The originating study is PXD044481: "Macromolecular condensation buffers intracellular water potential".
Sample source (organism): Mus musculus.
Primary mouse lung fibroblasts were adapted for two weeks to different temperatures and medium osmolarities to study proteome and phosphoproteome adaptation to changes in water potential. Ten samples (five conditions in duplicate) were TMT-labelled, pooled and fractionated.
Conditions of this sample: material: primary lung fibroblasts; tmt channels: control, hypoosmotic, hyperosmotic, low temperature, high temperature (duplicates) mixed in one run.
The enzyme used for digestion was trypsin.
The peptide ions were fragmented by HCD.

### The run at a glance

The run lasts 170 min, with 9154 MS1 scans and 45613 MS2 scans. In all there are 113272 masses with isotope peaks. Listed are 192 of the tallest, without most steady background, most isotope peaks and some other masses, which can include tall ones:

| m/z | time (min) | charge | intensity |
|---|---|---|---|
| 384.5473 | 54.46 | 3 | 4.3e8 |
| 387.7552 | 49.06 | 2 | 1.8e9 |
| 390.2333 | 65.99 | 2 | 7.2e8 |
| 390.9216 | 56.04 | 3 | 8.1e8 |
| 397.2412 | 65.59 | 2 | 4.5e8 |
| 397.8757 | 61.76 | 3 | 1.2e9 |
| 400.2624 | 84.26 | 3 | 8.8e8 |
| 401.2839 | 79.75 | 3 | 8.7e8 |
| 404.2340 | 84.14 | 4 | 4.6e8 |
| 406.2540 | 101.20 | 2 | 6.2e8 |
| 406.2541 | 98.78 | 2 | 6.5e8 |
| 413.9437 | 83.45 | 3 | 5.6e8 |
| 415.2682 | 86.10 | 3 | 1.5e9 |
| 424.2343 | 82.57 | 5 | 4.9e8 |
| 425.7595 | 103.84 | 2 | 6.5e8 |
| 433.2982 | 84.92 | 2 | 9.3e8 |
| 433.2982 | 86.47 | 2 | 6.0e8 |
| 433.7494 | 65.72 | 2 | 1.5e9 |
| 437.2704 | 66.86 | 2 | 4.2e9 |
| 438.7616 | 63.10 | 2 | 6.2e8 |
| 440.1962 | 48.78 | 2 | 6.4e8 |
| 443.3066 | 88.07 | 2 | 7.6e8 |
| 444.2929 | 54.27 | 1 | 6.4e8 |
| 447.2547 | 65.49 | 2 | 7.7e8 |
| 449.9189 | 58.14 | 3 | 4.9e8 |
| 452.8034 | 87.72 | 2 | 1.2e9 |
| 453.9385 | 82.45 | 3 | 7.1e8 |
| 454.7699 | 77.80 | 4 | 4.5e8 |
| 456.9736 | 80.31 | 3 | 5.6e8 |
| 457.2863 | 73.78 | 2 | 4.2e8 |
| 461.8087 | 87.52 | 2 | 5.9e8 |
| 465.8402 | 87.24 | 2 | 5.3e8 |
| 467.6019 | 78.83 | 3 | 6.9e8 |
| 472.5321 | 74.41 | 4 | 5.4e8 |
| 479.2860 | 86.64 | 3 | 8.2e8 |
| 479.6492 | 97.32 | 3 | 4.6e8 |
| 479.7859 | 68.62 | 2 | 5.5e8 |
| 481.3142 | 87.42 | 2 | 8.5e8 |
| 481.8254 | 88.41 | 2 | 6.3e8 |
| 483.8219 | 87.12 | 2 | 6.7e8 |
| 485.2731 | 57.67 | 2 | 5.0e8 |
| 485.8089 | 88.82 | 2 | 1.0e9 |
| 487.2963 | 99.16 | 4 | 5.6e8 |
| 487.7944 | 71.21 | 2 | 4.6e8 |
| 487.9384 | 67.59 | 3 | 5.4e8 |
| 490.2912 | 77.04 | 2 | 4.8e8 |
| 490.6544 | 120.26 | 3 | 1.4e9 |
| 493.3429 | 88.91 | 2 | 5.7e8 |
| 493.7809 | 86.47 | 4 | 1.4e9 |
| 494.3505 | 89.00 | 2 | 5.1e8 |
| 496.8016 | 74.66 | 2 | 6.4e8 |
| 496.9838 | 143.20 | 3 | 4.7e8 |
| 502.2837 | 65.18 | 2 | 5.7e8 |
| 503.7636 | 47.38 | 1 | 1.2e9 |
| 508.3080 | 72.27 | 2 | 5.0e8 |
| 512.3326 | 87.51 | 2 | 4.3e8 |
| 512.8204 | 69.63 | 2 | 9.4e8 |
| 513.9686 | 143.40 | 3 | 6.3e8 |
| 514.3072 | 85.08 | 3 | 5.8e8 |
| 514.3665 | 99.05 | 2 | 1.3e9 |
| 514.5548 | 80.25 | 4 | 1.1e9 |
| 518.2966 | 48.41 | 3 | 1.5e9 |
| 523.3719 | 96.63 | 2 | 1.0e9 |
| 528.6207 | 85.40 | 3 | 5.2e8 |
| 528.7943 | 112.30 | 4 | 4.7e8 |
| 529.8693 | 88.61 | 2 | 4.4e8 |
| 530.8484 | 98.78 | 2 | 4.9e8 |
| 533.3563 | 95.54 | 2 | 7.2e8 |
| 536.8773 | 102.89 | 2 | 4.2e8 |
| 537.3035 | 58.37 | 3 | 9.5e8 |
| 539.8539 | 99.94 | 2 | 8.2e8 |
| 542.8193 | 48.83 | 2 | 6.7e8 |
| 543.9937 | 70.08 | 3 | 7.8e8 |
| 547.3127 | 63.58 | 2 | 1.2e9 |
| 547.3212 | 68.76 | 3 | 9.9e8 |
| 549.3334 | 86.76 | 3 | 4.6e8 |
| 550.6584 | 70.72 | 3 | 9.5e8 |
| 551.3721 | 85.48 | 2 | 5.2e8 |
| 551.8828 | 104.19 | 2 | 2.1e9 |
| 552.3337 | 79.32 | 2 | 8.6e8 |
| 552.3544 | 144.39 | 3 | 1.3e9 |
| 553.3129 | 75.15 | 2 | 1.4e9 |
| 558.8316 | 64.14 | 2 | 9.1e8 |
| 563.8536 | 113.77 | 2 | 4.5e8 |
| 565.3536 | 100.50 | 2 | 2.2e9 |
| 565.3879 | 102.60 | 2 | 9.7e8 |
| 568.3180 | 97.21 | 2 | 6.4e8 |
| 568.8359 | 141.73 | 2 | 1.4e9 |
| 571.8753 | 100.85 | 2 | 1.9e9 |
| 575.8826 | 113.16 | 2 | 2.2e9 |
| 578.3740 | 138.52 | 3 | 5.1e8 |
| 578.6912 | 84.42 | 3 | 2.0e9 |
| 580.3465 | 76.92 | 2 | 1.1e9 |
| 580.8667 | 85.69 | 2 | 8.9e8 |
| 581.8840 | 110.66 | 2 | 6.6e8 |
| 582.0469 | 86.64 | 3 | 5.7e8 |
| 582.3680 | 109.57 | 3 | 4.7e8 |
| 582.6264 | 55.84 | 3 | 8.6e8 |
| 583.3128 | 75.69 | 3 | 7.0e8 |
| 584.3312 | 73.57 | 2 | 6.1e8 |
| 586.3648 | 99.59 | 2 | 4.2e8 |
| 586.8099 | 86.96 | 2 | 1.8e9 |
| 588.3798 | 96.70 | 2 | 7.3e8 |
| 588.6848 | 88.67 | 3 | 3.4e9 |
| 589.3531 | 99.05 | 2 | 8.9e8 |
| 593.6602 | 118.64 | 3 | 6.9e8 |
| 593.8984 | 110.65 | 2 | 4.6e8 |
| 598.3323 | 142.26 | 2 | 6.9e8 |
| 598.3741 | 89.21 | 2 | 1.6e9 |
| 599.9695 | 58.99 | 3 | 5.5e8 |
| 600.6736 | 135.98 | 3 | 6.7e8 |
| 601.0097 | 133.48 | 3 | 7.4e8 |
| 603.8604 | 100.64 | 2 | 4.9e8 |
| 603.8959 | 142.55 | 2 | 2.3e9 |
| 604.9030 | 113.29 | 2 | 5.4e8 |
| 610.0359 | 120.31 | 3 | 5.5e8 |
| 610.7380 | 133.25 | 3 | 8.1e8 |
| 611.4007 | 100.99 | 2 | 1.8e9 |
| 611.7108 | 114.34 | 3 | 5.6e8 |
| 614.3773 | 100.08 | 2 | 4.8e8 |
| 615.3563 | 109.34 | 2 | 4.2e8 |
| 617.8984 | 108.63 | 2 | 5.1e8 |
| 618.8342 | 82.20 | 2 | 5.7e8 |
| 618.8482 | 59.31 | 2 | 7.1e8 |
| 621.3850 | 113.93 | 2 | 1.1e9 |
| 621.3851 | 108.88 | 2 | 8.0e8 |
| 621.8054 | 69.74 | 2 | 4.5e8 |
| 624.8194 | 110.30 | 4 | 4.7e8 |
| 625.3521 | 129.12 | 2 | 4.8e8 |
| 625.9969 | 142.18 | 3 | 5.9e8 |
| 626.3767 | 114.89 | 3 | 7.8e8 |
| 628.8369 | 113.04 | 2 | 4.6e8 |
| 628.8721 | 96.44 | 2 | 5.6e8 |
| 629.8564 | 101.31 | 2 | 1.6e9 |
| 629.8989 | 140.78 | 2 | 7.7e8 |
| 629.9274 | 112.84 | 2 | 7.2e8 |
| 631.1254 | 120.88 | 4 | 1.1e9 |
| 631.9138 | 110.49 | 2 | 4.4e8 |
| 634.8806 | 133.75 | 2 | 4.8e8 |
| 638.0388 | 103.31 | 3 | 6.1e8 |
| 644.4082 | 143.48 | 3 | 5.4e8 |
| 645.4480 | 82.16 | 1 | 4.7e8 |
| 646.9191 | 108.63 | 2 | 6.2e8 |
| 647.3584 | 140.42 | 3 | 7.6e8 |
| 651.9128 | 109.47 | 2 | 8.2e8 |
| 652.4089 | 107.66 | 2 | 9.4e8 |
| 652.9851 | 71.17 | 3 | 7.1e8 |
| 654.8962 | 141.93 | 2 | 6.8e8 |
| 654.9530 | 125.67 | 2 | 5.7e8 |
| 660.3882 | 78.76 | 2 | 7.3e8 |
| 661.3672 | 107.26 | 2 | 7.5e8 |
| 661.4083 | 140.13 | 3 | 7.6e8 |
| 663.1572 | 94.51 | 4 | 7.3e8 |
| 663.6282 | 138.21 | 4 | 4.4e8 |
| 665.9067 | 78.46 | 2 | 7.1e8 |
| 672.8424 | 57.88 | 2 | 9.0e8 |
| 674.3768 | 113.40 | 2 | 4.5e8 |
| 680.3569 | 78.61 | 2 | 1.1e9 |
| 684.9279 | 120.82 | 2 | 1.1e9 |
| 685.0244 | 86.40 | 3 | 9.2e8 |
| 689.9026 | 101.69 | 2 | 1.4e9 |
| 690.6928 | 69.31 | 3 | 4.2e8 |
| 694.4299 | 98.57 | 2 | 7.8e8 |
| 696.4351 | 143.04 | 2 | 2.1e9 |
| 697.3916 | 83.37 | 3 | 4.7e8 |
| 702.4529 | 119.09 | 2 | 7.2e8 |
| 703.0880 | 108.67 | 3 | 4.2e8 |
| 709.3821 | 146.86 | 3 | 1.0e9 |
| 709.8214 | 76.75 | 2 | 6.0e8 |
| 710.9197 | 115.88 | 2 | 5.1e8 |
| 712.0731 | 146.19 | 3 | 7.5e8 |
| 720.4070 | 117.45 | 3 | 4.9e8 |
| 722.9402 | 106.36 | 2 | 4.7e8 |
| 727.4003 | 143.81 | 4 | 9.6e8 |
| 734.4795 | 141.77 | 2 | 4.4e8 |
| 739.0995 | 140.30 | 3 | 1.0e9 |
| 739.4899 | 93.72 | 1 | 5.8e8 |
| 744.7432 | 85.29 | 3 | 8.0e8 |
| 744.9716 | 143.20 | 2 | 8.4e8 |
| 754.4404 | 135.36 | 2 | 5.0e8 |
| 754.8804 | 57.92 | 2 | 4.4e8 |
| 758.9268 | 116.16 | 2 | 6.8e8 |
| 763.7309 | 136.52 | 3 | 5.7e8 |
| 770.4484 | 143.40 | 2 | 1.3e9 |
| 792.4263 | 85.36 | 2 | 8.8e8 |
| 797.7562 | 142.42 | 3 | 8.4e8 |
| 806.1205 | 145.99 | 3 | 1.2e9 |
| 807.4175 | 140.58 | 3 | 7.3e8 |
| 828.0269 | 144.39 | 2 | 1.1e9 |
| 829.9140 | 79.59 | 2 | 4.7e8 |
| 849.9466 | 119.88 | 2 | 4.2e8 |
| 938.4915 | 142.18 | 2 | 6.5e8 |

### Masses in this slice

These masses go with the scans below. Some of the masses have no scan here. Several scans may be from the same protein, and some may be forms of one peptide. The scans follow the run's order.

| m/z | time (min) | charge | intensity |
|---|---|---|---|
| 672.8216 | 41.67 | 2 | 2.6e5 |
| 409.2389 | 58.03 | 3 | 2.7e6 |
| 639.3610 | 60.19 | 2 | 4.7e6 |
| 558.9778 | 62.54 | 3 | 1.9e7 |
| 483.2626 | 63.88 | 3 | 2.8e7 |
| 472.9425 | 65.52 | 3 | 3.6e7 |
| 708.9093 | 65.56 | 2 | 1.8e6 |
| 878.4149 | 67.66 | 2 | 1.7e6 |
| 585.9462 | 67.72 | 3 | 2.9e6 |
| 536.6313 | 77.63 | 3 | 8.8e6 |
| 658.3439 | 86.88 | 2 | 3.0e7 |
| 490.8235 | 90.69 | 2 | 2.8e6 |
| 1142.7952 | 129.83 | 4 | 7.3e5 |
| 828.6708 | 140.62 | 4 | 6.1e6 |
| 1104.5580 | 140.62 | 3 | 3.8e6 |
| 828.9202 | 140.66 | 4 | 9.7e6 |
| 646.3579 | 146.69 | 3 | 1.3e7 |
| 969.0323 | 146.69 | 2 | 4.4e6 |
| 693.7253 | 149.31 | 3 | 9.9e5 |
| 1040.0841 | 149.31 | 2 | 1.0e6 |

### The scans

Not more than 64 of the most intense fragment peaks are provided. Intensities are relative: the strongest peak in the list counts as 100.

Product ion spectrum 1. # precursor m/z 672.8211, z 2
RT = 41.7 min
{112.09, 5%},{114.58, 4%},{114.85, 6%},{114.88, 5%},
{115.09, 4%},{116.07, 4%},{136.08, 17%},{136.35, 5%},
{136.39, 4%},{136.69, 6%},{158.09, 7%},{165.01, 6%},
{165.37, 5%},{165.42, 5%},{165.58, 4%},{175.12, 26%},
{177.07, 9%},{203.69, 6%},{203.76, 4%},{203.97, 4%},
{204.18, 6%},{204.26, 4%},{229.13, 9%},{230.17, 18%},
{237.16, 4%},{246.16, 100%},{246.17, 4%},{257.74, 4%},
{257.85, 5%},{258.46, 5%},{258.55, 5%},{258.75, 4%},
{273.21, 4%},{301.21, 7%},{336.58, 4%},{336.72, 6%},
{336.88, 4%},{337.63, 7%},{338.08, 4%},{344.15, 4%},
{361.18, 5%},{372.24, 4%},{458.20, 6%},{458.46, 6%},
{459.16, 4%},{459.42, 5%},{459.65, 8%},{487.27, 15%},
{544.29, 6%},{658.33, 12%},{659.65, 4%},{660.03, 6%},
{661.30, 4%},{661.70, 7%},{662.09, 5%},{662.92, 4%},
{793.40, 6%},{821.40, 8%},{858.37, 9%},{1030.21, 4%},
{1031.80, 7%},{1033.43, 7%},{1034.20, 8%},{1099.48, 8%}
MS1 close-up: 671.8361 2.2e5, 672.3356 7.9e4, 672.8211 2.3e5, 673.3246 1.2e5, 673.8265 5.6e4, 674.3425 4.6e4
What each peak is: y1 +R at 175.12; y2 +A at 246.16; y3 +N(+0.98) at 361.18; y5++ +YY at 344.15; y7 +GN at 858.37; b1 +(+229.16)-A at 301.21; b2 +A at 372.24; b3 +D at 487.27; b4 +G at 544.29; b5 +N at 658.33; b6 +Y at 821.40; b8 +YN(+0.98) at 1099.48; y1-NH3 at 158.09; y2-NH3 at 229.13; a1 at 273.21; a6 at 793.40; imm R-NH3 at 112.09; imm Y at 136.08; tag ion at 230.17
Best candidate: (+229.16)-AADGNYYN(+0.98)AR, probability 0.99
Source protein: D-glutamate cyclase, mitochondrial (Dglucy, Q8BH86)

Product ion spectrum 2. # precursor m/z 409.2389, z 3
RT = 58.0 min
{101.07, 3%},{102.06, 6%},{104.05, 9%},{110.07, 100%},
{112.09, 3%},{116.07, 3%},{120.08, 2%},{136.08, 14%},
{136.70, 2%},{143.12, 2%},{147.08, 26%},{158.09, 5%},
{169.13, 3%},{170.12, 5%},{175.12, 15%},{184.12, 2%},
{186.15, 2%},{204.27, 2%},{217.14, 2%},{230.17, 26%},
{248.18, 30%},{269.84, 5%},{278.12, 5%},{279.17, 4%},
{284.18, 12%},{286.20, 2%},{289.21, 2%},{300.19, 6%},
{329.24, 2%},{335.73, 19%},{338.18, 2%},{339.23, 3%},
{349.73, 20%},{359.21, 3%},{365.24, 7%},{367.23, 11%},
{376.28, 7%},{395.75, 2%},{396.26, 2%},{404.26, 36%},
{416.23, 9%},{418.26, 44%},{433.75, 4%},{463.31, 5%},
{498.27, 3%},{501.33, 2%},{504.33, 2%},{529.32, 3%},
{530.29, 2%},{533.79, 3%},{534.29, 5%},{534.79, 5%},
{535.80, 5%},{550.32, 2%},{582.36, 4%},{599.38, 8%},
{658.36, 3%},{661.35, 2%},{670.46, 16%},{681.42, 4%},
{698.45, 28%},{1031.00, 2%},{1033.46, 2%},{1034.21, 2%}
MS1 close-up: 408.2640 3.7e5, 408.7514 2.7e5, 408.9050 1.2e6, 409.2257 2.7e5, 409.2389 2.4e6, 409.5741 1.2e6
What each peak is: y1 +Q at 147.08; y2 +M at 278.12; b4 at 599.38; b4++ at 300.19; b5 +V at 698.45; b5++ at 349.73; b6++ +H at 418.26; b4-NH3 at 582.36; b5-NH3 at 681.42; a5 at 670.46; imm Q at 101.07; imm M at 104.05; imm H at 110.07; imm R-NH3 at 112.09; tag ion at 230.17
Best candidate: (+229.16)-RAAAVHLMQ, probability 0.65 or other, probability 0.35
Source protein: Tetratricopeptide repeat protein 38 (Ttc38, A3KMP2), if the peptide is right

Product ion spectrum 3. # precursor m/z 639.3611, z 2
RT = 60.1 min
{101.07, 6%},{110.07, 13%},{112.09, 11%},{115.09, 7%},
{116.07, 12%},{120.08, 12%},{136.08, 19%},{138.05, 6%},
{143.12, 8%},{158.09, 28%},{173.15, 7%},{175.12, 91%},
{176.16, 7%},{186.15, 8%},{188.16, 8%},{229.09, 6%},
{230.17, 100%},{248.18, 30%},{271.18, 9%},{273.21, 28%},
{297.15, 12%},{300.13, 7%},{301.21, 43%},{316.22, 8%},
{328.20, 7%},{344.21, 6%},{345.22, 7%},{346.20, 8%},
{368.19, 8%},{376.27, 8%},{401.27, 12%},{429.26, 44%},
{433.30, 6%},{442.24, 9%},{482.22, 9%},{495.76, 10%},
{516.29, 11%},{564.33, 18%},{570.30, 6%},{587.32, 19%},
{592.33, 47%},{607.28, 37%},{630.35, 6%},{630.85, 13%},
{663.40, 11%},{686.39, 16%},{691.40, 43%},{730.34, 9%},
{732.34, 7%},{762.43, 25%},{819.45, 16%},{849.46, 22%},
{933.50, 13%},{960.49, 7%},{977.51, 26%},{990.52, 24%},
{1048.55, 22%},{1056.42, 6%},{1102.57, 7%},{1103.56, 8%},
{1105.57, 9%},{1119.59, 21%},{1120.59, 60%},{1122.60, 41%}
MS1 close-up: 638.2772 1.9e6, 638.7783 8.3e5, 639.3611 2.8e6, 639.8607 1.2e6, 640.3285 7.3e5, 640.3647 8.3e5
What each peak is: y1 +R at 175.12; y3 +GL at 345.22; y5 +GN at 516.29; y6 +A at 587.32; y7 +V at 686.39; y8 +Y at 849.46; y9 +Q at 977.51; b1 +(+229.16)-A at 301.21; b2 +Q at 429.26; b3 +Y at 592.33; b4 +V at 691.40; b5 +A at 762.43; b6 +G at 819.45; b7 +N at 933.50; b8 +G at 990.52; y1-NH3 at 158.09; y2-NH3 at 271.18; y3-NH3 at 328.20; y4-NH3 at 442.24; y6-NH3 at 570.30; y9-NH3 at 960.49; a1 at 273.21; a2 at 401.27; a3 at 564.33; a4 at 663.40; parent-H2O++ at 630.35; parent-NH3++ at 630.85; GNG internal at 229.09; AGNG internal at 300.13; imm Q at 101.07; imm R-NH3 at 112.09; imm Y at 136.08; tag ion at 230.17
Best candidate: (+229.16)-AQYVAGNGLR, probability 0.99
Source protein: Anaphase-promoting complex subunit 4 (Anapc4, Q91W96)

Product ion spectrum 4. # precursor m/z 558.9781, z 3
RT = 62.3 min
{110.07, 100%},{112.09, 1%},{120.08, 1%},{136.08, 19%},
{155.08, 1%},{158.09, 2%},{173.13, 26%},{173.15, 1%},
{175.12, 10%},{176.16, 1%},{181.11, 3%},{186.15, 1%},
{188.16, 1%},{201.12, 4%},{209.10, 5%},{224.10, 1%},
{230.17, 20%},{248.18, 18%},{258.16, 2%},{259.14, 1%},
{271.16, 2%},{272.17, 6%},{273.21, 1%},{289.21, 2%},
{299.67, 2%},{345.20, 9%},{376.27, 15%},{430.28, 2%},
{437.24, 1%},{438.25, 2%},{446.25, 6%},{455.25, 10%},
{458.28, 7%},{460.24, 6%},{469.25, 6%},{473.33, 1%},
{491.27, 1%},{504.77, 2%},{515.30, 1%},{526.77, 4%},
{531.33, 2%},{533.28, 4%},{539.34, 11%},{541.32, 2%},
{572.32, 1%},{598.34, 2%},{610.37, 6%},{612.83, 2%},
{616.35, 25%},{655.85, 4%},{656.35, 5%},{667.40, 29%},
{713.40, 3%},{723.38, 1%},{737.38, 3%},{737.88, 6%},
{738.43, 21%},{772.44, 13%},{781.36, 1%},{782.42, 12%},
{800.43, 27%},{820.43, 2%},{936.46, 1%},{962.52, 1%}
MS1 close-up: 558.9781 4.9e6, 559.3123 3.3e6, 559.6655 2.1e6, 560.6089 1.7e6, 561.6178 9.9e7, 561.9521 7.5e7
What each peak is: y1 +K(+229.16) at 376.27; y2 +Y at 539.34; y3 +A at 610.37; y4 +G at 667.40; y5 +A at 738.43; y6++ +H at 438.25; y7 +S at 962.52; b1 +(+229.16)-D at 345.20; b2 +L at 458.28; b4 +TG at 616.35; b5 +P at 713.40; b6 +S at 800.43; b7++ +H at 469.25; b8++ +A at 504.77; b9++ +G at 533.28; b3-H2O at 541.32; b4-H2O at 598.34; b6-H2O at 782.42; b7-H2O++ at 460.24; a2 at 430.28; a3 at 531.33; a6 at 772.44; GP internal at 155.08; HA-CO internal at 181.11; HA internal at 209.10; imm H at 110.07; imm Y at 136.08; tag ion at 230.17
Best candidate: (+229.16)-DLTGPSHAGAYK(+229.16), probability 0.99
Source protein: D-glutamate cyclase, mitochondrial (Dglucy, Q8BH86)

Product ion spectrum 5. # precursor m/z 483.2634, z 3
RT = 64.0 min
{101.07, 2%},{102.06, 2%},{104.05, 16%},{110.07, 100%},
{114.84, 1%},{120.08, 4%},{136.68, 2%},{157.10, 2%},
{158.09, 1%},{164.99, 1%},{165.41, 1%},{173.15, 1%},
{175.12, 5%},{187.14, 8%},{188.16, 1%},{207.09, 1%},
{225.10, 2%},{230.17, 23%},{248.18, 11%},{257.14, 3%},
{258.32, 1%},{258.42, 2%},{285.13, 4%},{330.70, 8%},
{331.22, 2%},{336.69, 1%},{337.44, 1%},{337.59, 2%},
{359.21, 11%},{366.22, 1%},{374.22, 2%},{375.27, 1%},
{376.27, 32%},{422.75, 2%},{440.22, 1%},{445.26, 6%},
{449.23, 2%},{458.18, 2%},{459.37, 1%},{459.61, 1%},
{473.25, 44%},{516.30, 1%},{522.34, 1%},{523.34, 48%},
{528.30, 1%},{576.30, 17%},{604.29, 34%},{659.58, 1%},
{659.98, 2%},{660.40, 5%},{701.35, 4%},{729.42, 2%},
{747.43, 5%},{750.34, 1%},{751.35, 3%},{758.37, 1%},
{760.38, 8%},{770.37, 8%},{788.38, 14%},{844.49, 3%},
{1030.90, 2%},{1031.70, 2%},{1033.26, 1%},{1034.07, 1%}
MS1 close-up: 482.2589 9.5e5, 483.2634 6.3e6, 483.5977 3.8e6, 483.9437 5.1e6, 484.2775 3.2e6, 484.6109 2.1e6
What each peak is: y1 +K(+229.16) at 376.27; y2 +F at 523.34; y3 +H at 660.40; y3++ at 330.70; y4 +S at 747.43; y4++ at 374.22; y5 +P at 844.49; y5++ at 422.75; b1 +(+229.16)-E at 359.21; b2 +N at 473.25; b3 +M at 604.29; b4 +P at 701.35; b5 +S at 788.38; y4-H2O at 729.42; b5-H2O at 770.37; a1 at 331.22; a2 at 445.26; a3 at 576.30; a5 at 760.38; SH-H2O internal at 207.09; SH internal at 225.10; HF-CO internal at 257.14; HF internal at 285.13; imm E at 102.06; imm M at 104.05; imm H at 110.07; imm F at 120.08; tag ion at 230.17
Best candidate: (+229.16)-ENMPSHFK(+229.16), probability 0.99
Source protein: Phosphatidylinositol 5-phosphate 4-kinase type-2 alpha (Pip4k2a, O70172)

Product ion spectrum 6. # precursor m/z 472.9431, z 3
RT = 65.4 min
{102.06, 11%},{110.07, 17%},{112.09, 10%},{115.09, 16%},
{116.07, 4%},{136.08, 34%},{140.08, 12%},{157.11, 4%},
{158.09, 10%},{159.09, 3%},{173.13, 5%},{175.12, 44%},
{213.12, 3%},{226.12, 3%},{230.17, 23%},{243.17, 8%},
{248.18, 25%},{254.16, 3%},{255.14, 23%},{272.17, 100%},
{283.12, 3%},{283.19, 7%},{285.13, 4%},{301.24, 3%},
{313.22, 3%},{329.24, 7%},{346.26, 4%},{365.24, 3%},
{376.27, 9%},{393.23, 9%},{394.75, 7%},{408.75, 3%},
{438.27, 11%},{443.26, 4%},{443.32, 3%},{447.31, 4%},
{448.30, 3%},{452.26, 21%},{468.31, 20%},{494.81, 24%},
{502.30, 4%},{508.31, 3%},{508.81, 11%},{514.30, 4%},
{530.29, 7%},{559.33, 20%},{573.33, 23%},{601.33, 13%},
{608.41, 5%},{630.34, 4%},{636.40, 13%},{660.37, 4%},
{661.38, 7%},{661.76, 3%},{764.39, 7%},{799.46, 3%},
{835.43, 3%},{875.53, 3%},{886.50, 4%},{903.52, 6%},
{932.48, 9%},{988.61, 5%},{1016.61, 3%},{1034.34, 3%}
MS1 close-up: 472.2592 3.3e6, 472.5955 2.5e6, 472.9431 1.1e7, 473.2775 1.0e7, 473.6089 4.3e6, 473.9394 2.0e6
What each peak is: y1 +R at 175.12; y2 +P at 272.17; y4 +LE at 514.30; y5 +S at 601.33; y6 +Y at 764.39; y7 +A at 835.43; y8 +P at 932.48; b1 +(+229.16)-V at 329.24; b2++ +R at 243.17; b5++ +PAY at 408.75; b6 +S at 903.52; b6++ at 452.26; b7 +L at 1016.61; b7++ at 508.81; b8++ +E at 573.33; y1-H2O at 157.11; y1-NH3 at 158.09; y2-H2O at 254.16; y2-NH3 at 255.14; b2-NH3 at 468.31; b3-NH3++ at 283.19; b4-NH3 at 636.40; b5-NH3 at 799.46; b6-NH3 at 886.50; b6-H2O++ at 443.26; a1 at 301.24; a6 at 875.53; a7 at 988.61; imm E at 102.06; imm R-NH3 at 112.09; imm Y at 136.08; tag ion at 230.17
Best candidate: (+229.16)-VRPAYSLEPR, probability 0.99
Source protein: RNA-binding protein 15 (Rbm15, Q0VBL3)

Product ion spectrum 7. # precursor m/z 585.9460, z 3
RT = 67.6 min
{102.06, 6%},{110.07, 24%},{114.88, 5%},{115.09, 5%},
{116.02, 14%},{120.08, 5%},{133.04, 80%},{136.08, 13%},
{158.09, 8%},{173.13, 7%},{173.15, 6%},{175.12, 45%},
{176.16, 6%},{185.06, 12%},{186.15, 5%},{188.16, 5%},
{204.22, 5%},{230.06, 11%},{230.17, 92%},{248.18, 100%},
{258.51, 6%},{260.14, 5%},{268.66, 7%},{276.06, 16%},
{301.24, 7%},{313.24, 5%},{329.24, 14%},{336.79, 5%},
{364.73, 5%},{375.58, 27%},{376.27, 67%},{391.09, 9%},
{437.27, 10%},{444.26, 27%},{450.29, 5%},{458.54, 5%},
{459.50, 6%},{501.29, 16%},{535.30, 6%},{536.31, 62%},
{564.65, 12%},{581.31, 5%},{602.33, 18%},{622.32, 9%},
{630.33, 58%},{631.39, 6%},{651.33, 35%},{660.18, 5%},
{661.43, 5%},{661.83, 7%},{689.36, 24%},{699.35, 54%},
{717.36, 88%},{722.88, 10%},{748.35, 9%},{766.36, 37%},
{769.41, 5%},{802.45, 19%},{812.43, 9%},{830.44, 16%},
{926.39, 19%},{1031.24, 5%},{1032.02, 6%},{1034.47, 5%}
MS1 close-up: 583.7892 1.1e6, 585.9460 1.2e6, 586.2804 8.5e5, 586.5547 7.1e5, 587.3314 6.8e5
What each peak is: y1 +K(+229.16) at 376.27; y2 +C(+57.02) at 536.31; y2++ at 268.66; y3 +D at 651.33; y4 +D at 766.36; y5 +C(+57.02) at 926.39; b1 +(+229.16)-V at 329.24; b2 +D at 444.26; b3 +G at 501.29; b4 +E at 630.33; b5 +S at 717.36; b6 +L at 830.44; y2-NH3++ at 260.14; y4-H2O at 748.35; b5-H2O at 699.35; b6-H2O at 812.43; a1 at 301.24; a4 at 602.33; a5 at 689.36; a6 at 802.45; C(+57.02)D internal at 276.06; C(+57.02)DD internal at 391.09; imm E at 102.06; imm C(cam) at 133.04; tag ion at 230.17
Best candidate: (+229.16)-VDGESLC(+57.02)DDC(+57.02)K(+229.16), probability 0.99
Source protein: SUN domain-containing protein 1 (Sun1, Q9D666)

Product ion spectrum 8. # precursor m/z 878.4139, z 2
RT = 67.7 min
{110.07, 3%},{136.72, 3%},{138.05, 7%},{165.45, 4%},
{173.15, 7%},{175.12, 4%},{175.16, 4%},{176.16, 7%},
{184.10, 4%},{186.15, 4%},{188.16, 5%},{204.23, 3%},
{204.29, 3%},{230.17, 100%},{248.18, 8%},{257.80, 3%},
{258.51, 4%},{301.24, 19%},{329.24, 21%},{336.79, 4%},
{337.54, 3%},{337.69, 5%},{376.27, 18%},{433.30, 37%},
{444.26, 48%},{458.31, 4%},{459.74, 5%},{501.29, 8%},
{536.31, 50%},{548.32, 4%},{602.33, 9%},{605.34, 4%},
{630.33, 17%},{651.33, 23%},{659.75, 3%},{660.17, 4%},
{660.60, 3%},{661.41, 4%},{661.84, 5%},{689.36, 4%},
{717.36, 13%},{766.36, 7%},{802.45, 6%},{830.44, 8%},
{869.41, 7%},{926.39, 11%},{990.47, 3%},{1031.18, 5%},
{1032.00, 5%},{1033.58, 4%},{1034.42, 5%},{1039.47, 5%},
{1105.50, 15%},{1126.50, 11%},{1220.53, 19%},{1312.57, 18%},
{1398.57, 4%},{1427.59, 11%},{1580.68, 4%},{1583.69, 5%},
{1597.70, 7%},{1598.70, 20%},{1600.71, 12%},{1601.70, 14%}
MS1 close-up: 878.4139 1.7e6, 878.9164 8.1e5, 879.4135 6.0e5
Same neutral mass as scan 7, at another charge and at about the same time. Recurring here: scan 7's b4, b5, b6, y1, y2, y3, y4 and y5.
What each peak is: y1 +K(+229.16) at 376.27; y2 +C(+57.02) at 536.31; y3 +D at 651.33; y4 +D at 766.36; y5 +C(+57.02) at 926.39; y6 +L at 1039.47; y7 +S at 1126.50; y9 +GE at 1312.57; y10 +D at 1427.59; b1 +(+229.16)-V at 329.24; b2 +D at 444.26; b3 +G at 501.29; b4 +E at 630.33; b5 +S at 717.36; b6 +L at 830.44; b7 +C(+57.02) at 990.47; b8 +D at 1105.50; b9 +D at 1220.53; a1 at 301.24; a4 at 602.33; a5 at 689.36; a6 at 802.45; parent-H2O++ at 869.41; tag ion at 230.17
Best candidate: (+229.16)-VDGESLC(+57.02)DDC(+57.02)K(+229.16), probability 0.99
Source protein: SUN domain-containing protein 1 (Sun1, Q9D666)

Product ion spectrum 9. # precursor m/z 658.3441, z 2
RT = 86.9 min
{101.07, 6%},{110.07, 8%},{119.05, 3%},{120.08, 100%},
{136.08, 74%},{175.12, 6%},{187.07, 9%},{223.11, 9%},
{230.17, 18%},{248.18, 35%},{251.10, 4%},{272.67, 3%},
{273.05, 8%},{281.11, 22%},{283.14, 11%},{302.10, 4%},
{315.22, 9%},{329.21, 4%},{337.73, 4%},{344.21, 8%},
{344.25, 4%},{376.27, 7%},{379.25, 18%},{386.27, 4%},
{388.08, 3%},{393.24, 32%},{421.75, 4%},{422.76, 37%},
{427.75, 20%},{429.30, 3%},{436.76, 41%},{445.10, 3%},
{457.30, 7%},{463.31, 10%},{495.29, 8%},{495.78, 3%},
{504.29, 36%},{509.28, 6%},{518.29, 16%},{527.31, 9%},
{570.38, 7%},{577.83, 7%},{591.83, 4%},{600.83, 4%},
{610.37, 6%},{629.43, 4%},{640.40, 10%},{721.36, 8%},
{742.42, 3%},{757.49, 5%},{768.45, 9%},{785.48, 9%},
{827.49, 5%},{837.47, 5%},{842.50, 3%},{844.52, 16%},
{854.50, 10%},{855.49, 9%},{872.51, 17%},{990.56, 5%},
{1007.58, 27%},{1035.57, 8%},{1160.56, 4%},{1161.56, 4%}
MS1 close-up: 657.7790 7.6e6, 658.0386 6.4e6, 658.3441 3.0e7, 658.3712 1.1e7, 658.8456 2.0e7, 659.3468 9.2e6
What each peak is: y2 +FD at 281.11; b1 +(+229.16)-R at 386.27; b4++ +GTL at 329.21; b5 +Q at 785.48; b5++ at 393.24; b6 +S at 872.51; b6++ at 436.76; b7 +Y at 1035.57; b7++ at 518.29; b8++ +F at 591.83; b3-NH3 at 527.31; b4-NH3 at 640.40; b5-NH3 at 768.45; b6-H2O at 854.50; b6-NH3 at 855.49; b6-H2O++ at 427.75; b7-H2O++ at 509.28; a5 at 757.49; a6 at 844.52; a7 at 1007.58; SY-CO internal at 223.11; SY internal at 251.10; imm Q at 101.07; imm F at 120.08; imm Y at 136.08; tag ion at 230.17
Best candidate: (+229.16)-RGTLQSYFD, probability 0.98
Source protein: Glycine amidinotransferase, mitochondrial (Gatm, Q9D964)

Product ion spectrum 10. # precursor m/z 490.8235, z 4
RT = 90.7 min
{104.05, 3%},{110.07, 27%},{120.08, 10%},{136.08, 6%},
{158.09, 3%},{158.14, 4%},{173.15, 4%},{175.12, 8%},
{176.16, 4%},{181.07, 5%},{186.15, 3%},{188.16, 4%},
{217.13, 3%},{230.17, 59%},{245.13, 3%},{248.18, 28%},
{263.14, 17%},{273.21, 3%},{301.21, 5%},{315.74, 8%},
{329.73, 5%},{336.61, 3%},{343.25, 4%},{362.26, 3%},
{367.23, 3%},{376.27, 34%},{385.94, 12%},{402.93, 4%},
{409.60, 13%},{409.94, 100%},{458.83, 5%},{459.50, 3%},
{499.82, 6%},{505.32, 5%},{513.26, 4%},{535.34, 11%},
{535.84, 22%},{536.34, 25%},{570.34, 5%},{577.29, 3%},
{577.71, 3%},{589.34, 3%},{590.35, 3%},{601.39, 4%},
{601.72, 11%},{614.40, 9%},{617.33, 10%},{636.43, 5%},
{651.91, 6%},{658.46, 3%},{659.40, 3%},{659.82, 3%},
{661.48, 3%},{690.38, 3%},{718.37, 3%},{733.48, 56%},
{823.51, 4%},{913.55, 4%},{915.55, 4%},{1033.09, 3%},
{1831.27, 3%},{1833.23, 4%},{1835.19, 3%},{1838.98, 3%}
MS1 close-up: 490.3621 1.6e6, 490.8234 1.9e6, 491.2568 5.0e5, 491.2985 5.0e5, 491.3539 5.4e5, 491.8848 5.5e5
What each peak is: y1 +K(+229.16) at 376.27; y3 +FL at 636.43; y4 +P at 733.48; y7++ +PK(+229.16)D at 651.91; b1 +(+229.16)-A at 301.21; b2 +K(+229.16) at 658.46; b2++ at 329.73; b5++ +PK(+229.16)D at 614.40; b5+++ at 409.94; a1 at 273.21; PK(+229.16)D internal at 570.34; imm F at 120.08; tag ion at 230.17
Best candidate: (+229.16)-AK(+229.16)PK(+229.16)DPFLK(+229.16), probability 0.80 or other, probability 0.20
Source protein: PX domain-containing protein kinase-like protein (Pxk, Q8BX57), if the peptide is right

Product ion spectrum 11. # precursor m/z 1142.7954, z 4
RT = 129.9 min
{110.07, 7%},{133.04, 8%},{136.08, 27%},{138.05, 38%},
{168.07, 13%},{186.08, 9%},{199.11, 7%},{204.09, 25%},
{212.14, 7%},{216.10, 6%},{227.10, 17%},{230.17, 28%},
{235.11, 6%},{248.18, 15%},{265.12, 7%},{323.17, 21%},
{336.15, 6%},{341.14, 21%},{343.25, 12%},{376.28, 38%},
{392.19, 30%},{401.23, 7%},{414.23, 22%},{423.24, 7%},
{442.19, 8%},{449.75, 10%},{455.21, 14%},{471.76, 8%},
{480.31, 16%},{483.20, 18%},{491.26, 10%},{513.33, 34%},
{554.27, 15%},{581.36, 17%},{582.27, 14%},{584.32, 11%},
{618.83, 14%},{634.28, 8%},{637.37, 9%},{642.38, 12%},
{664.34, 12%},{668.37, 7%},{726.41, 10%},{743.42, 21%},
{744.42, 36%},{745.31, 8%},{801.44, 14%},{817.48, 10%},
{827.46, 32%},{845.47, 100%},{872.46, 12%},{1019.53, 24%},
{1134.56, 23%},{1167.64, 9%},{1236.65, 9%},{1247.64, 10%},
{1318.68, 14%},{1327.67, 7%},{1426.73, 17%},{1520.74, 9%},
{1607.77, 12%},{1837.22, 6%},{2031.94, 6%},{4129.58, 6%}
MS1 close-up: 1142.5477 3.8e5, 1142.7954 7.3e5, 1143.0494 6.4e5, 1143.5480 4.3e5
What each peak is: y1 +K(+229.16) at 376.28; y2 +H at 513.33; y3 +E at 642.38; y4 +T at 743.42; y5 +E at 872.46; y6 +F at 1019.53; y7 +D at 1134.56; y8 +L at 1247.64; y9 +A at 1318.68; y11 +SD at 1520.74; y12 +S at 1607.77; y16 at 2031.94; b1 +(+229.16)-L at 343.25; b2 +H at 480.31; b3 +T at 581.36; b4 +Y at 744.42; b5 +T at 845.47; b5++ at 423.24; b6++ +P at 471.76; b8 +PQ at 1167.64; b8++ at 584.32; b9 +C(+57.02) at 1327.67; b9++ at 664.34; b10 +V at 1426.73; b4-H2O at 726.41; b5-H2O at 827.46; b5-H2O++ at 414.23; a5 at 817.48; TP internal at 199.11; NT internal at 216.10; PE internal at 227.10; YA internal at 235.11; TY internal at 265.12; PPQ internal at 323.17; TYA internal at 336.15; PEN internal at 341.14; PENT internal at 442.19; PPQC(+57.02) internal at 483.20; PPQC(+57.02)V internal at 582.27; imm H at 110.07; imm C(cam) at 133.04; imm Y at 136.08; tag ion at 230.17
Best candidate: (+229.16)-LHTYTPPQC(+57.02)VPENTGYTYALSSSYSSDALDFETEHK(+229.16) via the M+1 peak, probability 0.95
Source protein: SUN domain-containing protein 1 (Sun1, Q9D666)

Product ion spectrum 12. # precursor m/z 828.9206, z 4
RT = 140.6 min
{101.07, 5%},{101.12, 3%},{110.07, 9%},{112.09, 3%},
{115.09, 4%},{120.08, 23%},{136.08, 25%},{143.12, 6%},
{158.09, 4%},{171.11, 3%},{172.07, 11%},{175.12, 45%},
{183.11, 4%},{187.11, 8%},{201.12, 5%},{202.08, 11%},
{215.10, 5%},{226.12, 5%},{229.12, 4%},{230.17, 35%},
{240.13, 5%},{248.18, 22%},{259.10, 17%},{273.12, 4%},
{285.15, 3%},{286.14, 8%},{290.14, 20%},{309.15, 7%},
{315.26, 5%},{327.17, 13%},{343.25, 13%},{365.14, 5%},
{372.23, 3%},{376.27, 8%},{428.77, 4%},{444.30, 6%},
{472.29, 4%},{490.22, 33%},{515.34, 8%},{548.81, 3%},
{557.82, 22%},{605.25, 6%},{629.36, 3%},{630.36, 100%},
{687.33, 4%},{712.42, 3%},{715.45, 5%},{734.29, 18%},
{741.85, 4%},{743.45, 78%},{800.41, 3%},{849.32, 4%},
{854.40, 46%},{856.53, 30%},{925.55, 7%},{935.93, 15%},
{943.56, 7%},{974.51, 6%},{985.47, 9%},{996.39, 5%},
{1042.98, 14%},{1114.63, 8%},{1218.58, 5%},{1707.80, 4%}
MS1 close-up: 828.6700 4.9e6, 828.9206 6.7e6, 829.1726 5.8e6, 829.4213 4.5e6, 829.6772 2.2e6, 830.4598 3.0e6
What each peak is: y1 +R at 175.12; y2 +D at 290.14; y4 +AE at 490.22; y5 +D at 605.25; y6 +E at 734.29; y7 +D at 849.32; y8 +F at 996.39; y10++ +K(+229.16)E at 741.85; y12 +PQ at 1707.80; y12++ at 854.40; y13++ +Y at 935.93; y14++ +V at 985.47; y15++ +D at 1042.98; b1 +(+229.16)-I at 343.25; b2 +T at 444.30; b3 +A at 515.34; b4 +D at 630.36; b5 +L at 743.45; b6 +L at 856.53; b7 +S at 943.56; b9 +NG at 1114.63; y1-NH3 at 158.09; y2-NH3 at 273.12; b7-H2O at 925.55; a1 at 315.26; a5 at 715.45; GI-CO internal at 143.12; GI internal at 171.11; NG internal at 172.07; LS-H2O internal at 183.11; DV-CO internal at 187.11; LS internal at 201.12; SN internal at 202.08; DV internal at 215.10; PQ internal at 226.12; DL internal at 229.12; SNG internal at 259.10; NGI internal at 285.15; GID internal at 286.14; PQK(+229.16)E internal at 712.42; PQK(+229.16)EFD internal at 974.51; imm Q at 101.07; imm R-NH3 at 112.09; imm F at 120.08; imm Y at 136.08; tag ion at 230.17
Best candidate: (+229.16)-ITADLLSNGIDVYPQK(+229.16)EFDEDAEDR via the M+1 peak, probability 0.99
Source protein: Septin-9 (Septin9, Q80UG5)

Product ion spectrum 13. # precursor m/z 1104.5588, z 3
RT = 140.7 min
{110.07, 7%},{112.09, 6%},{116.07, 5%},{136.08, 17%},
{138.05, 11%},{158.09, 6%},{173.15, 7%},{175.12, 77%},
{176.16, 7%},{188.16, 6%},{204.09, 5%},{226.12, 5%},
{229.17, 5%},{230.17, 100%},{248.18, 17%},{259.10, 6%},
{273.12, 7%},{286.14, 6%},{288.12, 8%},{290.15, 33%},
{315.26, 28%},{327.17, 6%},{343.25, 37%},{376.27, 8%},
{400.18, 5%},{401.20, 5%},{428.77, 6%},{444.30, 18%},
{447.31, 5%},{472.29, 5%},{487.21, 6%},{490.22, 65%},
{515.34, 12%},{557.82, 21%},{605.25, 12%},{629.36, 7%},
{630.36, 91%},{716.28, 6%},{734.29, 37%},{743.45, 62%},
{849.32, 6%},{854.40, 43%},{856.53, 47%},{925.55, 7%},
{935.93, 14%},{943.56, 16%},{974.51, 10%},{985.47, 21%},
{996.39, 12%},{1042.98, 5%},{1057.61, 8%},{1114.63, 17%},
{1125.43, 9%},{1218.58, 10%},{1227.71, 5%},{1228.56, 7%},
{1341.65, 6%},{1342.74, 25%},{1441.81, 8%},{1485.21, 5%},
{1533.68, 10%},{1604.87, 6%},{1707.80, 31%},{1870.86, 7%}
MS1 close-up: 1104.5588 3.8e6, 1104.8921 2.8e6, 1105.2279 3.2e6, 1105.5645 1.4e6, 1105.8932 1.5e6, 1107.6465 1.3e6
What each peak is: y1 +R at 175.12; y2 +D at 290.15; y4 +AE at 490.22; y5 +D at 605.25; y6 +E at 734.29; y7 +D at 849.32; y8 +F at 996.39; y9 +E at 1125.43; y12 +PQK(+229.16) at 1707.80; y12++ at 854.40; y13 +Y at 1870.86; y13++ at 935.93; y14++ +V at 985.47; y15++ +D at 1042.98; y19++ at 1228.56; y21++ +LL at 1341.65; y24++ +TAD at 1485.21; b1 +(+229.16)-I at 343.25; b2 +T at 444.30; b3 +A at 515.34; b4 +D at 630.36; b5 +L at 743.45; b6 +L at 856.53; b7 +S at 943.56; b8 +N at 1057.61; b9 +G at 1114.63; b10 +I at 1227.71; b11 +D at 1342.74; b12 +V at 1441.81; b13 +Y at 1604.87; y1-NH3 at 158.09; y2-NH3 at 273.12; y6-H2O at 716.28; b7-H2O at 925.55; a1 at 315.26; PQ internal at 226.12; SNG internal at 259.10; GID internal at 286.14; TAD internal at 288.12; NGID internal at 400.18; TADL internal at 401.20; PQK(+229.16)EFD internal at 974.51; imm R-NH3 at 112.09; imm Y at 136.08; tag ion at 230.17
Best candidate: (+229.16)-ITADLLSNGIDVYPQK(+229.16)EFDEDAEDR, probability 0.99
Source protein: Septin-9 (Septin9, Q80UG5)

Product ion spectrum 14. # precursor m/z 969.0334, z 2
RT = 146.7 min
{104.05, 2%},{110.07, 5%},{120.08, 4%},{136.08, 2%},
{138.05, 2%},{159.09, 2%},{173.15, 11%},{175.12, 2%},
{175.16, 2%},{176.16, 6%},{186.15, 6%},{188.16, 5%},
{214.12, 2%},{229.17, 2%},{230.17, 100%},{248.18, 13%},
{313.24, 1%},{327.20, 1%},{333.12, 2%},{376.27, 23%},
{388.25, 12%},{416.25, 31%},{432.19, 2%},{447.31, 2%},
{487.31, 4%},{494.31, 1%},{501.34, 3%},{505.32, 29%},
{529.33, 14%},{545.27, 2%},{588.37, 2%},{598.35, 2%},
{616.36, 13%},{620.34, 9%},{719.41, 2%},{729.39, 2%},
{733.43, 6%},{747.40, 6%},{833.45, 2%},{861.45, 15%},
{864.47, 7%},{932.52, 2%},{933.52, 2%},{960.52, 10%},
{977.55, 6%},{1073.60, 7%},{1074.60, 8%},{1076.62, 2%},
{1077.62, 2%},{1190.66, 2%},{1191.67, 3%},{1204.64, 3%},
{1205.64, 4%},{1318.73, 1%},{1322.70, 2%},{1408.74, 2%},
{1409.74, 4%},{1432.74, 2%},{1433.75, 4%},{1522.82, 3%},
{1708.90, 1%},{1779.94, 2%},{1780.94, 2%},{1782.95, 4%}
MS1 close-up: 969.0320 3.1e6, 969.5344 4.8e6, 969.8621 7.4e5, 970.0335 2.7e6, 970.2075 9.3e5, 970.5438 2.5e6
What each peak is: y1 +K(+229.16) at 376.27; y2 +E at 505.32; y3 +D at 620.34; y4 +L at 733.43; y5 +M at 864.47; y6 +L at 977.55; y7 +V at 1076.62; y8 +N at 1190.66; y10 +SM at 1408.74; b1 +(+229.16)-W at 416.25; b2 +L at 529.33; b3 +S at 616.36; b4 +M at 747.40; b5 +N at 861.45; b6 +V at 960.52; b7 +L at 1073.60; b8 +M at 1204.64; b10 +LD at 1432.74; y2-H2O at 487.31; b3-H2O at 598.35; b4-H2O at 729.39; a1 at 388.25; a2 at 501.34; a3 at 588.37; a4 at 719.41; a5 at 833.45; a6 at 932.52; NV internal at 214.12; NVL internal at 327.20; SMN internal at 333.12; SMNV internal at 432.19; imm M at 104.05; imm W at 159.09; tag ion at 230.17; a6 13C at 933.52; b7 13C at 1074.60; y7 13C at 1077.62; y8 13C at 1191.67; b8 13C at 1205.64
Best candidate: (+229.16)-WLSMNVLMLDEK(+229.16), probability 0.99
Source protein: Glycine amidinotransferase, mitochondrial (Gatm, Q9D964)

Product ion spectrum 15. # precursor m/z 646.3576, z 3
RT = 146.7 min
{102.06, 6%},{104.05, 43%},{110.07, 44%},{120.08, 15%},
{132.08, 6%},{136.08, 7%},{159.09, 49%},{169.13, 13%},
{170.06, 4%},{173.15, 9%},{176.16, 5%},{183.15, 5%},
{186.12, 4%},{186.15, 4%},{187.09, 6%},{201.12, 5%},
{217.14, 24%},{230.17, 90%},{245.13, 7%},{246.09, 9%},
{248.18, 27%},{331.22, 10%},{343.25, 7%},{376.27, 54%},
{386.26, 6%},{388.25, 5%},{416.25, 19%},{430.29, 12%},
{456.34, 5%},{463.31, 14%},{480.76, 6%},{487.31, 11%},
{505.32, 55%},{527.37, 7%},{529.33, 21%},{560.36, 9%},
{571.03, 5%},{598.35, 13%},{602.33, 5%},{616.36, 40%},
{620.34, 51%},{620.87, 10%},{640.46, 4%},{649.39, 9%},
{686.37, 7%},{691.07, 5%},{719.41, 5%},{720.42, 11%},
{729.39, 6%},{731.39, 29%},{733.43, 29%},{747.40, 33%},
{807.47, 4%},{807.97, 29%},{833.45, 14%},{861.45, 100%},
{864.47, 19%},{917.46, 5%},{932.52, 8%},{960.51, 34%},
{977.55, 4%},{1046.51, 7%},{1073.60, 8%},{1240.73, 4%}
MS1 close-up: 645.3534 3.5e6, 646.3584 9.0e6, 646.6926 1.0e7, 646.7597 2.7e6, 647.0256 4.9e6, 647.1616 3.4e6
The same neutral mass as scan 14, in a different charge state and at about the same time. The peaks in common include scan 14's b6, b7, y1, y2, y3, y4, y5 and y6.
What each peak is: y1 +K(+229.16) at 376.27; y2 +E at 505.32; y3 +D at 620.34; y4 +L at 733.43; y5 +M at 864.47; y6 +L at 977.55; b1 +(+229.16)-W at 416.25; b2 +L at 529.33; b3 +S at 616.36; b4 +M at 747.40; b5 +N at 861.45; b6 +V at 960.51; b7 +L at 1073.60; y2-H2O at 487.31; y3-H2O at 602.33; y6-NH3++ at 480.76; b3-H2O at 598.35; b4-H2O at 729.39; a1 at 388.25; a4 at 719.41; a5 at 833.45; a6 at 932.52; LS internal at 201.12; LM-CO internal at 217.14; LM internal at 245.13; MN internal at 246.09; imm E at 102.06; imm M at 104.05; imm W at 159.09; tag ion at 230.17
Best candidate: (+229.16)-WLSMNVLMLDEK(+229.16), probability 0.99
Source protein: Glycine amidinotransferase, mitochondrial (Gatm, Q9D964)

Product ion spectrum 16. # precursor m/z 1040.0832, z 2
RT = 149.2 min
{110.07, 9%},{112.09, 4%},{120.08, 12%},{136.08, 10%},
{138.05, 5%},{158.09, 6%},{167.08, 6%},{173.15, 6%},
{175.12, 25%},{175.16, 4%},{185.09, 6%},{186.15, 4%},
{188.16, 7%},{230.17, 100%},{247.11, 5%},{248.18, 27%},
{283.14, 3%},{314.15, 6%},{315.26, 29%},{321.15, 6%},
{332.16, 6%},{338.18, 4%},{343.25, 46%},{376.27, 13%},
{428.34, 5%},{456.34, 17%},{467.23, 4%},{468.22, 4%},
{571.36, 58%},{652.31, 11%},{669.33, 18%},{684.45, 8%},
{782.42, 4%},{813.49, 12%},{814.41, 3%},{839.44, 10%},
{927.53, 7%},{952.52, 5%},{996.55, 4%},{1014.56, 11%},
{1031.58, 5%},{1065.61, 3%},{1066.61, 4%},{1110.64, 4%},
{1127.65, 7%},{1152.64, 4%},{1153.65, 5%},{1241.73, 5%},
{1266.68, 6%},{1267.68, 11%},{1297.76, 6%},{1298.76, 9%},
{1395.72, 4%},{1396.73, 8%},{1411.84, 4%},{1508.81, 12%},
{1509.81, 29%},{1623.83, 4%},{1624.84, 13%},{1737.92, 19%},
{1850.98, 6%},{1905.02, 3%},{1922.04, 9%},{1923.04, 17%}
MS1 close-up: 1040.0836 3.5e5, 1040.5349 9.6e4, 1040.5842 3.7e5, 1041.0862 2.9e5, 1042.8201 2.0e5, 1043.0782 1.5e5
What each peak is: y1 +R at 175.12; y2 +Y at 338.18; y5 +PSF at 669.33; y6 +L at 782.42; y7 +G at 839.44; y8 +L at 952.52; y9 +L at 1065.61; y10 +S at 1152.64; y11 +N at 1266.68; y12 +E at 1395.72; y13 +L at 1508.81; y14 +D at 1623.83; b1 +(+229.16)-L at 343.25; b2 +L at 456.34; b3 +D at 571.36; b4 +L at 684.45; b5 +E at 813.49; b6 +N at 927.53; b7 +S at 1014.56; b8 +L at 1127.65; b10 +LG at 1297.76; y1-NH3 at 158.09; y2-NH3 at 321.15; y3-NH3 at 468.22; y5-NH3 at 652.31; b7-H2O at 996.55; a1 at 315.26; a2 at 428.34; PS-H2O internal at 167.08; PS internal at 185.09; PSF-H2O internal at 314.15; PSF internal at 332.16; imm R-NH3 at 112.09; imm F at 120.08; imm Y at 136.08; tag ion at 230.17; y9 13C at 1066.61; y10 13C at 1153.65; b10 13C at 1298.76
Best candidate: (+229.16)-LLDLENSLLGLPSFYR, probability 0.99
Source protein: PX domain-containing protein kinase-like protein (Pxk, Q8BX57)

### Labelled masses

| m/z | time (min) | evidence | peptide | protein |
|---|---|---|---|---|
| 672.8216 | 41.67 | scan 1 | (+229.16)-AADGNYYN(+0.98)AR | Dglucy |
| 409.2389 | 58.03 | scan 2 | (+229.16)-RAAAVHLMQ (uncertain) | Ttc38, if the peptide is right |
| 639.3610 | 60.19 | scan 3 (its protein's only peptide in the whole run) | (+229.16)-AQYVAGNGLR | Anapc4 (rests on one peptide) |
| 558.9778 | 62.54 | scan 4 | (+229.16)-DLTGPSHAGAYK(+229.16) | Dglucy |
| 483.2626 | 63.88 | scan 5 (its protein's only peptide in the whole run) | (+229.16)-ENMPSHFK(+229.16) | Pip4k2a (rests on one peptide) |
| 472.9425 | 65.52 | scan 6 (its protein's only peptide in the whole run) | (+229.16)-VRPAYSLEPR | Rbm15 (rests on one peptide) |
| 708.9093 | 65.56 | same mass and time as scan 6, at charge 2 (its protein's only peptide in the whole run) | (+229.16)-VRPAYSLEPR | Rbm15 (rests on one peptide) |
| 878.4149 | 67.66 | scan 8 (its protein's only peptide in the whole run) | (+229.16)-VDGESLC(+57.02)DDC(+57.02)K(+229.16) | Sun1 (rests on one peptide) |
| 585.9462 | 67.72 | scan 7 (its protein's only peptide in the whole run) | (+229.16)-VDGESLC(+57.02)DDC(+57.02)K(+229.16) | Sun1 (rests on one peptide) |
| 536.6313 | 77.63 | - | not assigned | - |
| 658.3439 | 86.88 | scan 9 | (+229.16)-RGTLQSYFD | Gatm |
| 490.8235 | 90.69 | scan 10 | (+229.16)-AK(+229.16)PK(+229.16)DPFLK(+229.16) (uncertain) | Pxk, if the peptide is right |
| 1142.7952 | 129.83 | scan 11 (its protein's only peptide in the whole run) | (+229.16)-LHTYTPPQC(+57.02)VPENTGYTYALSSSYSSDALDFETEHK(+229.16) via the M+1 peak | Sun1 (rests on one peptide) |
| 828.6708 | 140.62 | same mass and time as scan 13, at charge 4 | (+229.16)-ITADLLSNGIDVYPQK(+229.16)EFDEDAEDR | Septin9 |
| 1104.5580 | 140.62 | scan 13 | (+229.16)-ITADLLSNGIDVYPQK(+229.16)EFDEDAEDR | Septin9 |
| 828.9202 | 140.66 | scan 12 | (+229.16)-ITADLLSNGIDVYPQK(+229.16)EFDEDAEDR via the M+1 peak | Septin9 |
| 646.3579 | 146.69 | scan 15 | (+229.16)-WLSMNVLMLDEK(+229.16) | Gatm |
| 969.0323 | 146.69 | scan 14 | (+229.16)-WLSMNVLMLDEK(+229.16) | Gatm |
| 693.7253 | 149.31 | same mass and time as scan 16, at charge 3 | (+229.16)-LLDLENSLLGLPSFYR | Pxk |
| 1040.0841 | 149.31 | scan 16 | (+229.16)-LLDLENSLLGLPSFYR | Pxk |

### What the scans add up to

- Scans 1 and 4: 2 peptides of D-glutamate cyclase, mitochondrial (Dglucy, Q8BH86). These scans cover residues 138-149 and 441-450 of its 617 residues.
- Scans 7, 8 and 11: 2 peptides of SUN domain-containing protein 1 (Sun1, Q9D666). These scans cover residues 6-41 and 301-311 of its 913 residues.
- Scans 9, 14 and 15: 2 peptides of Glycine amidinotransferase, mitochondrial (Gatm, Q9D964). These scans cover residues 357-368 and 415-423 of its 423 residues.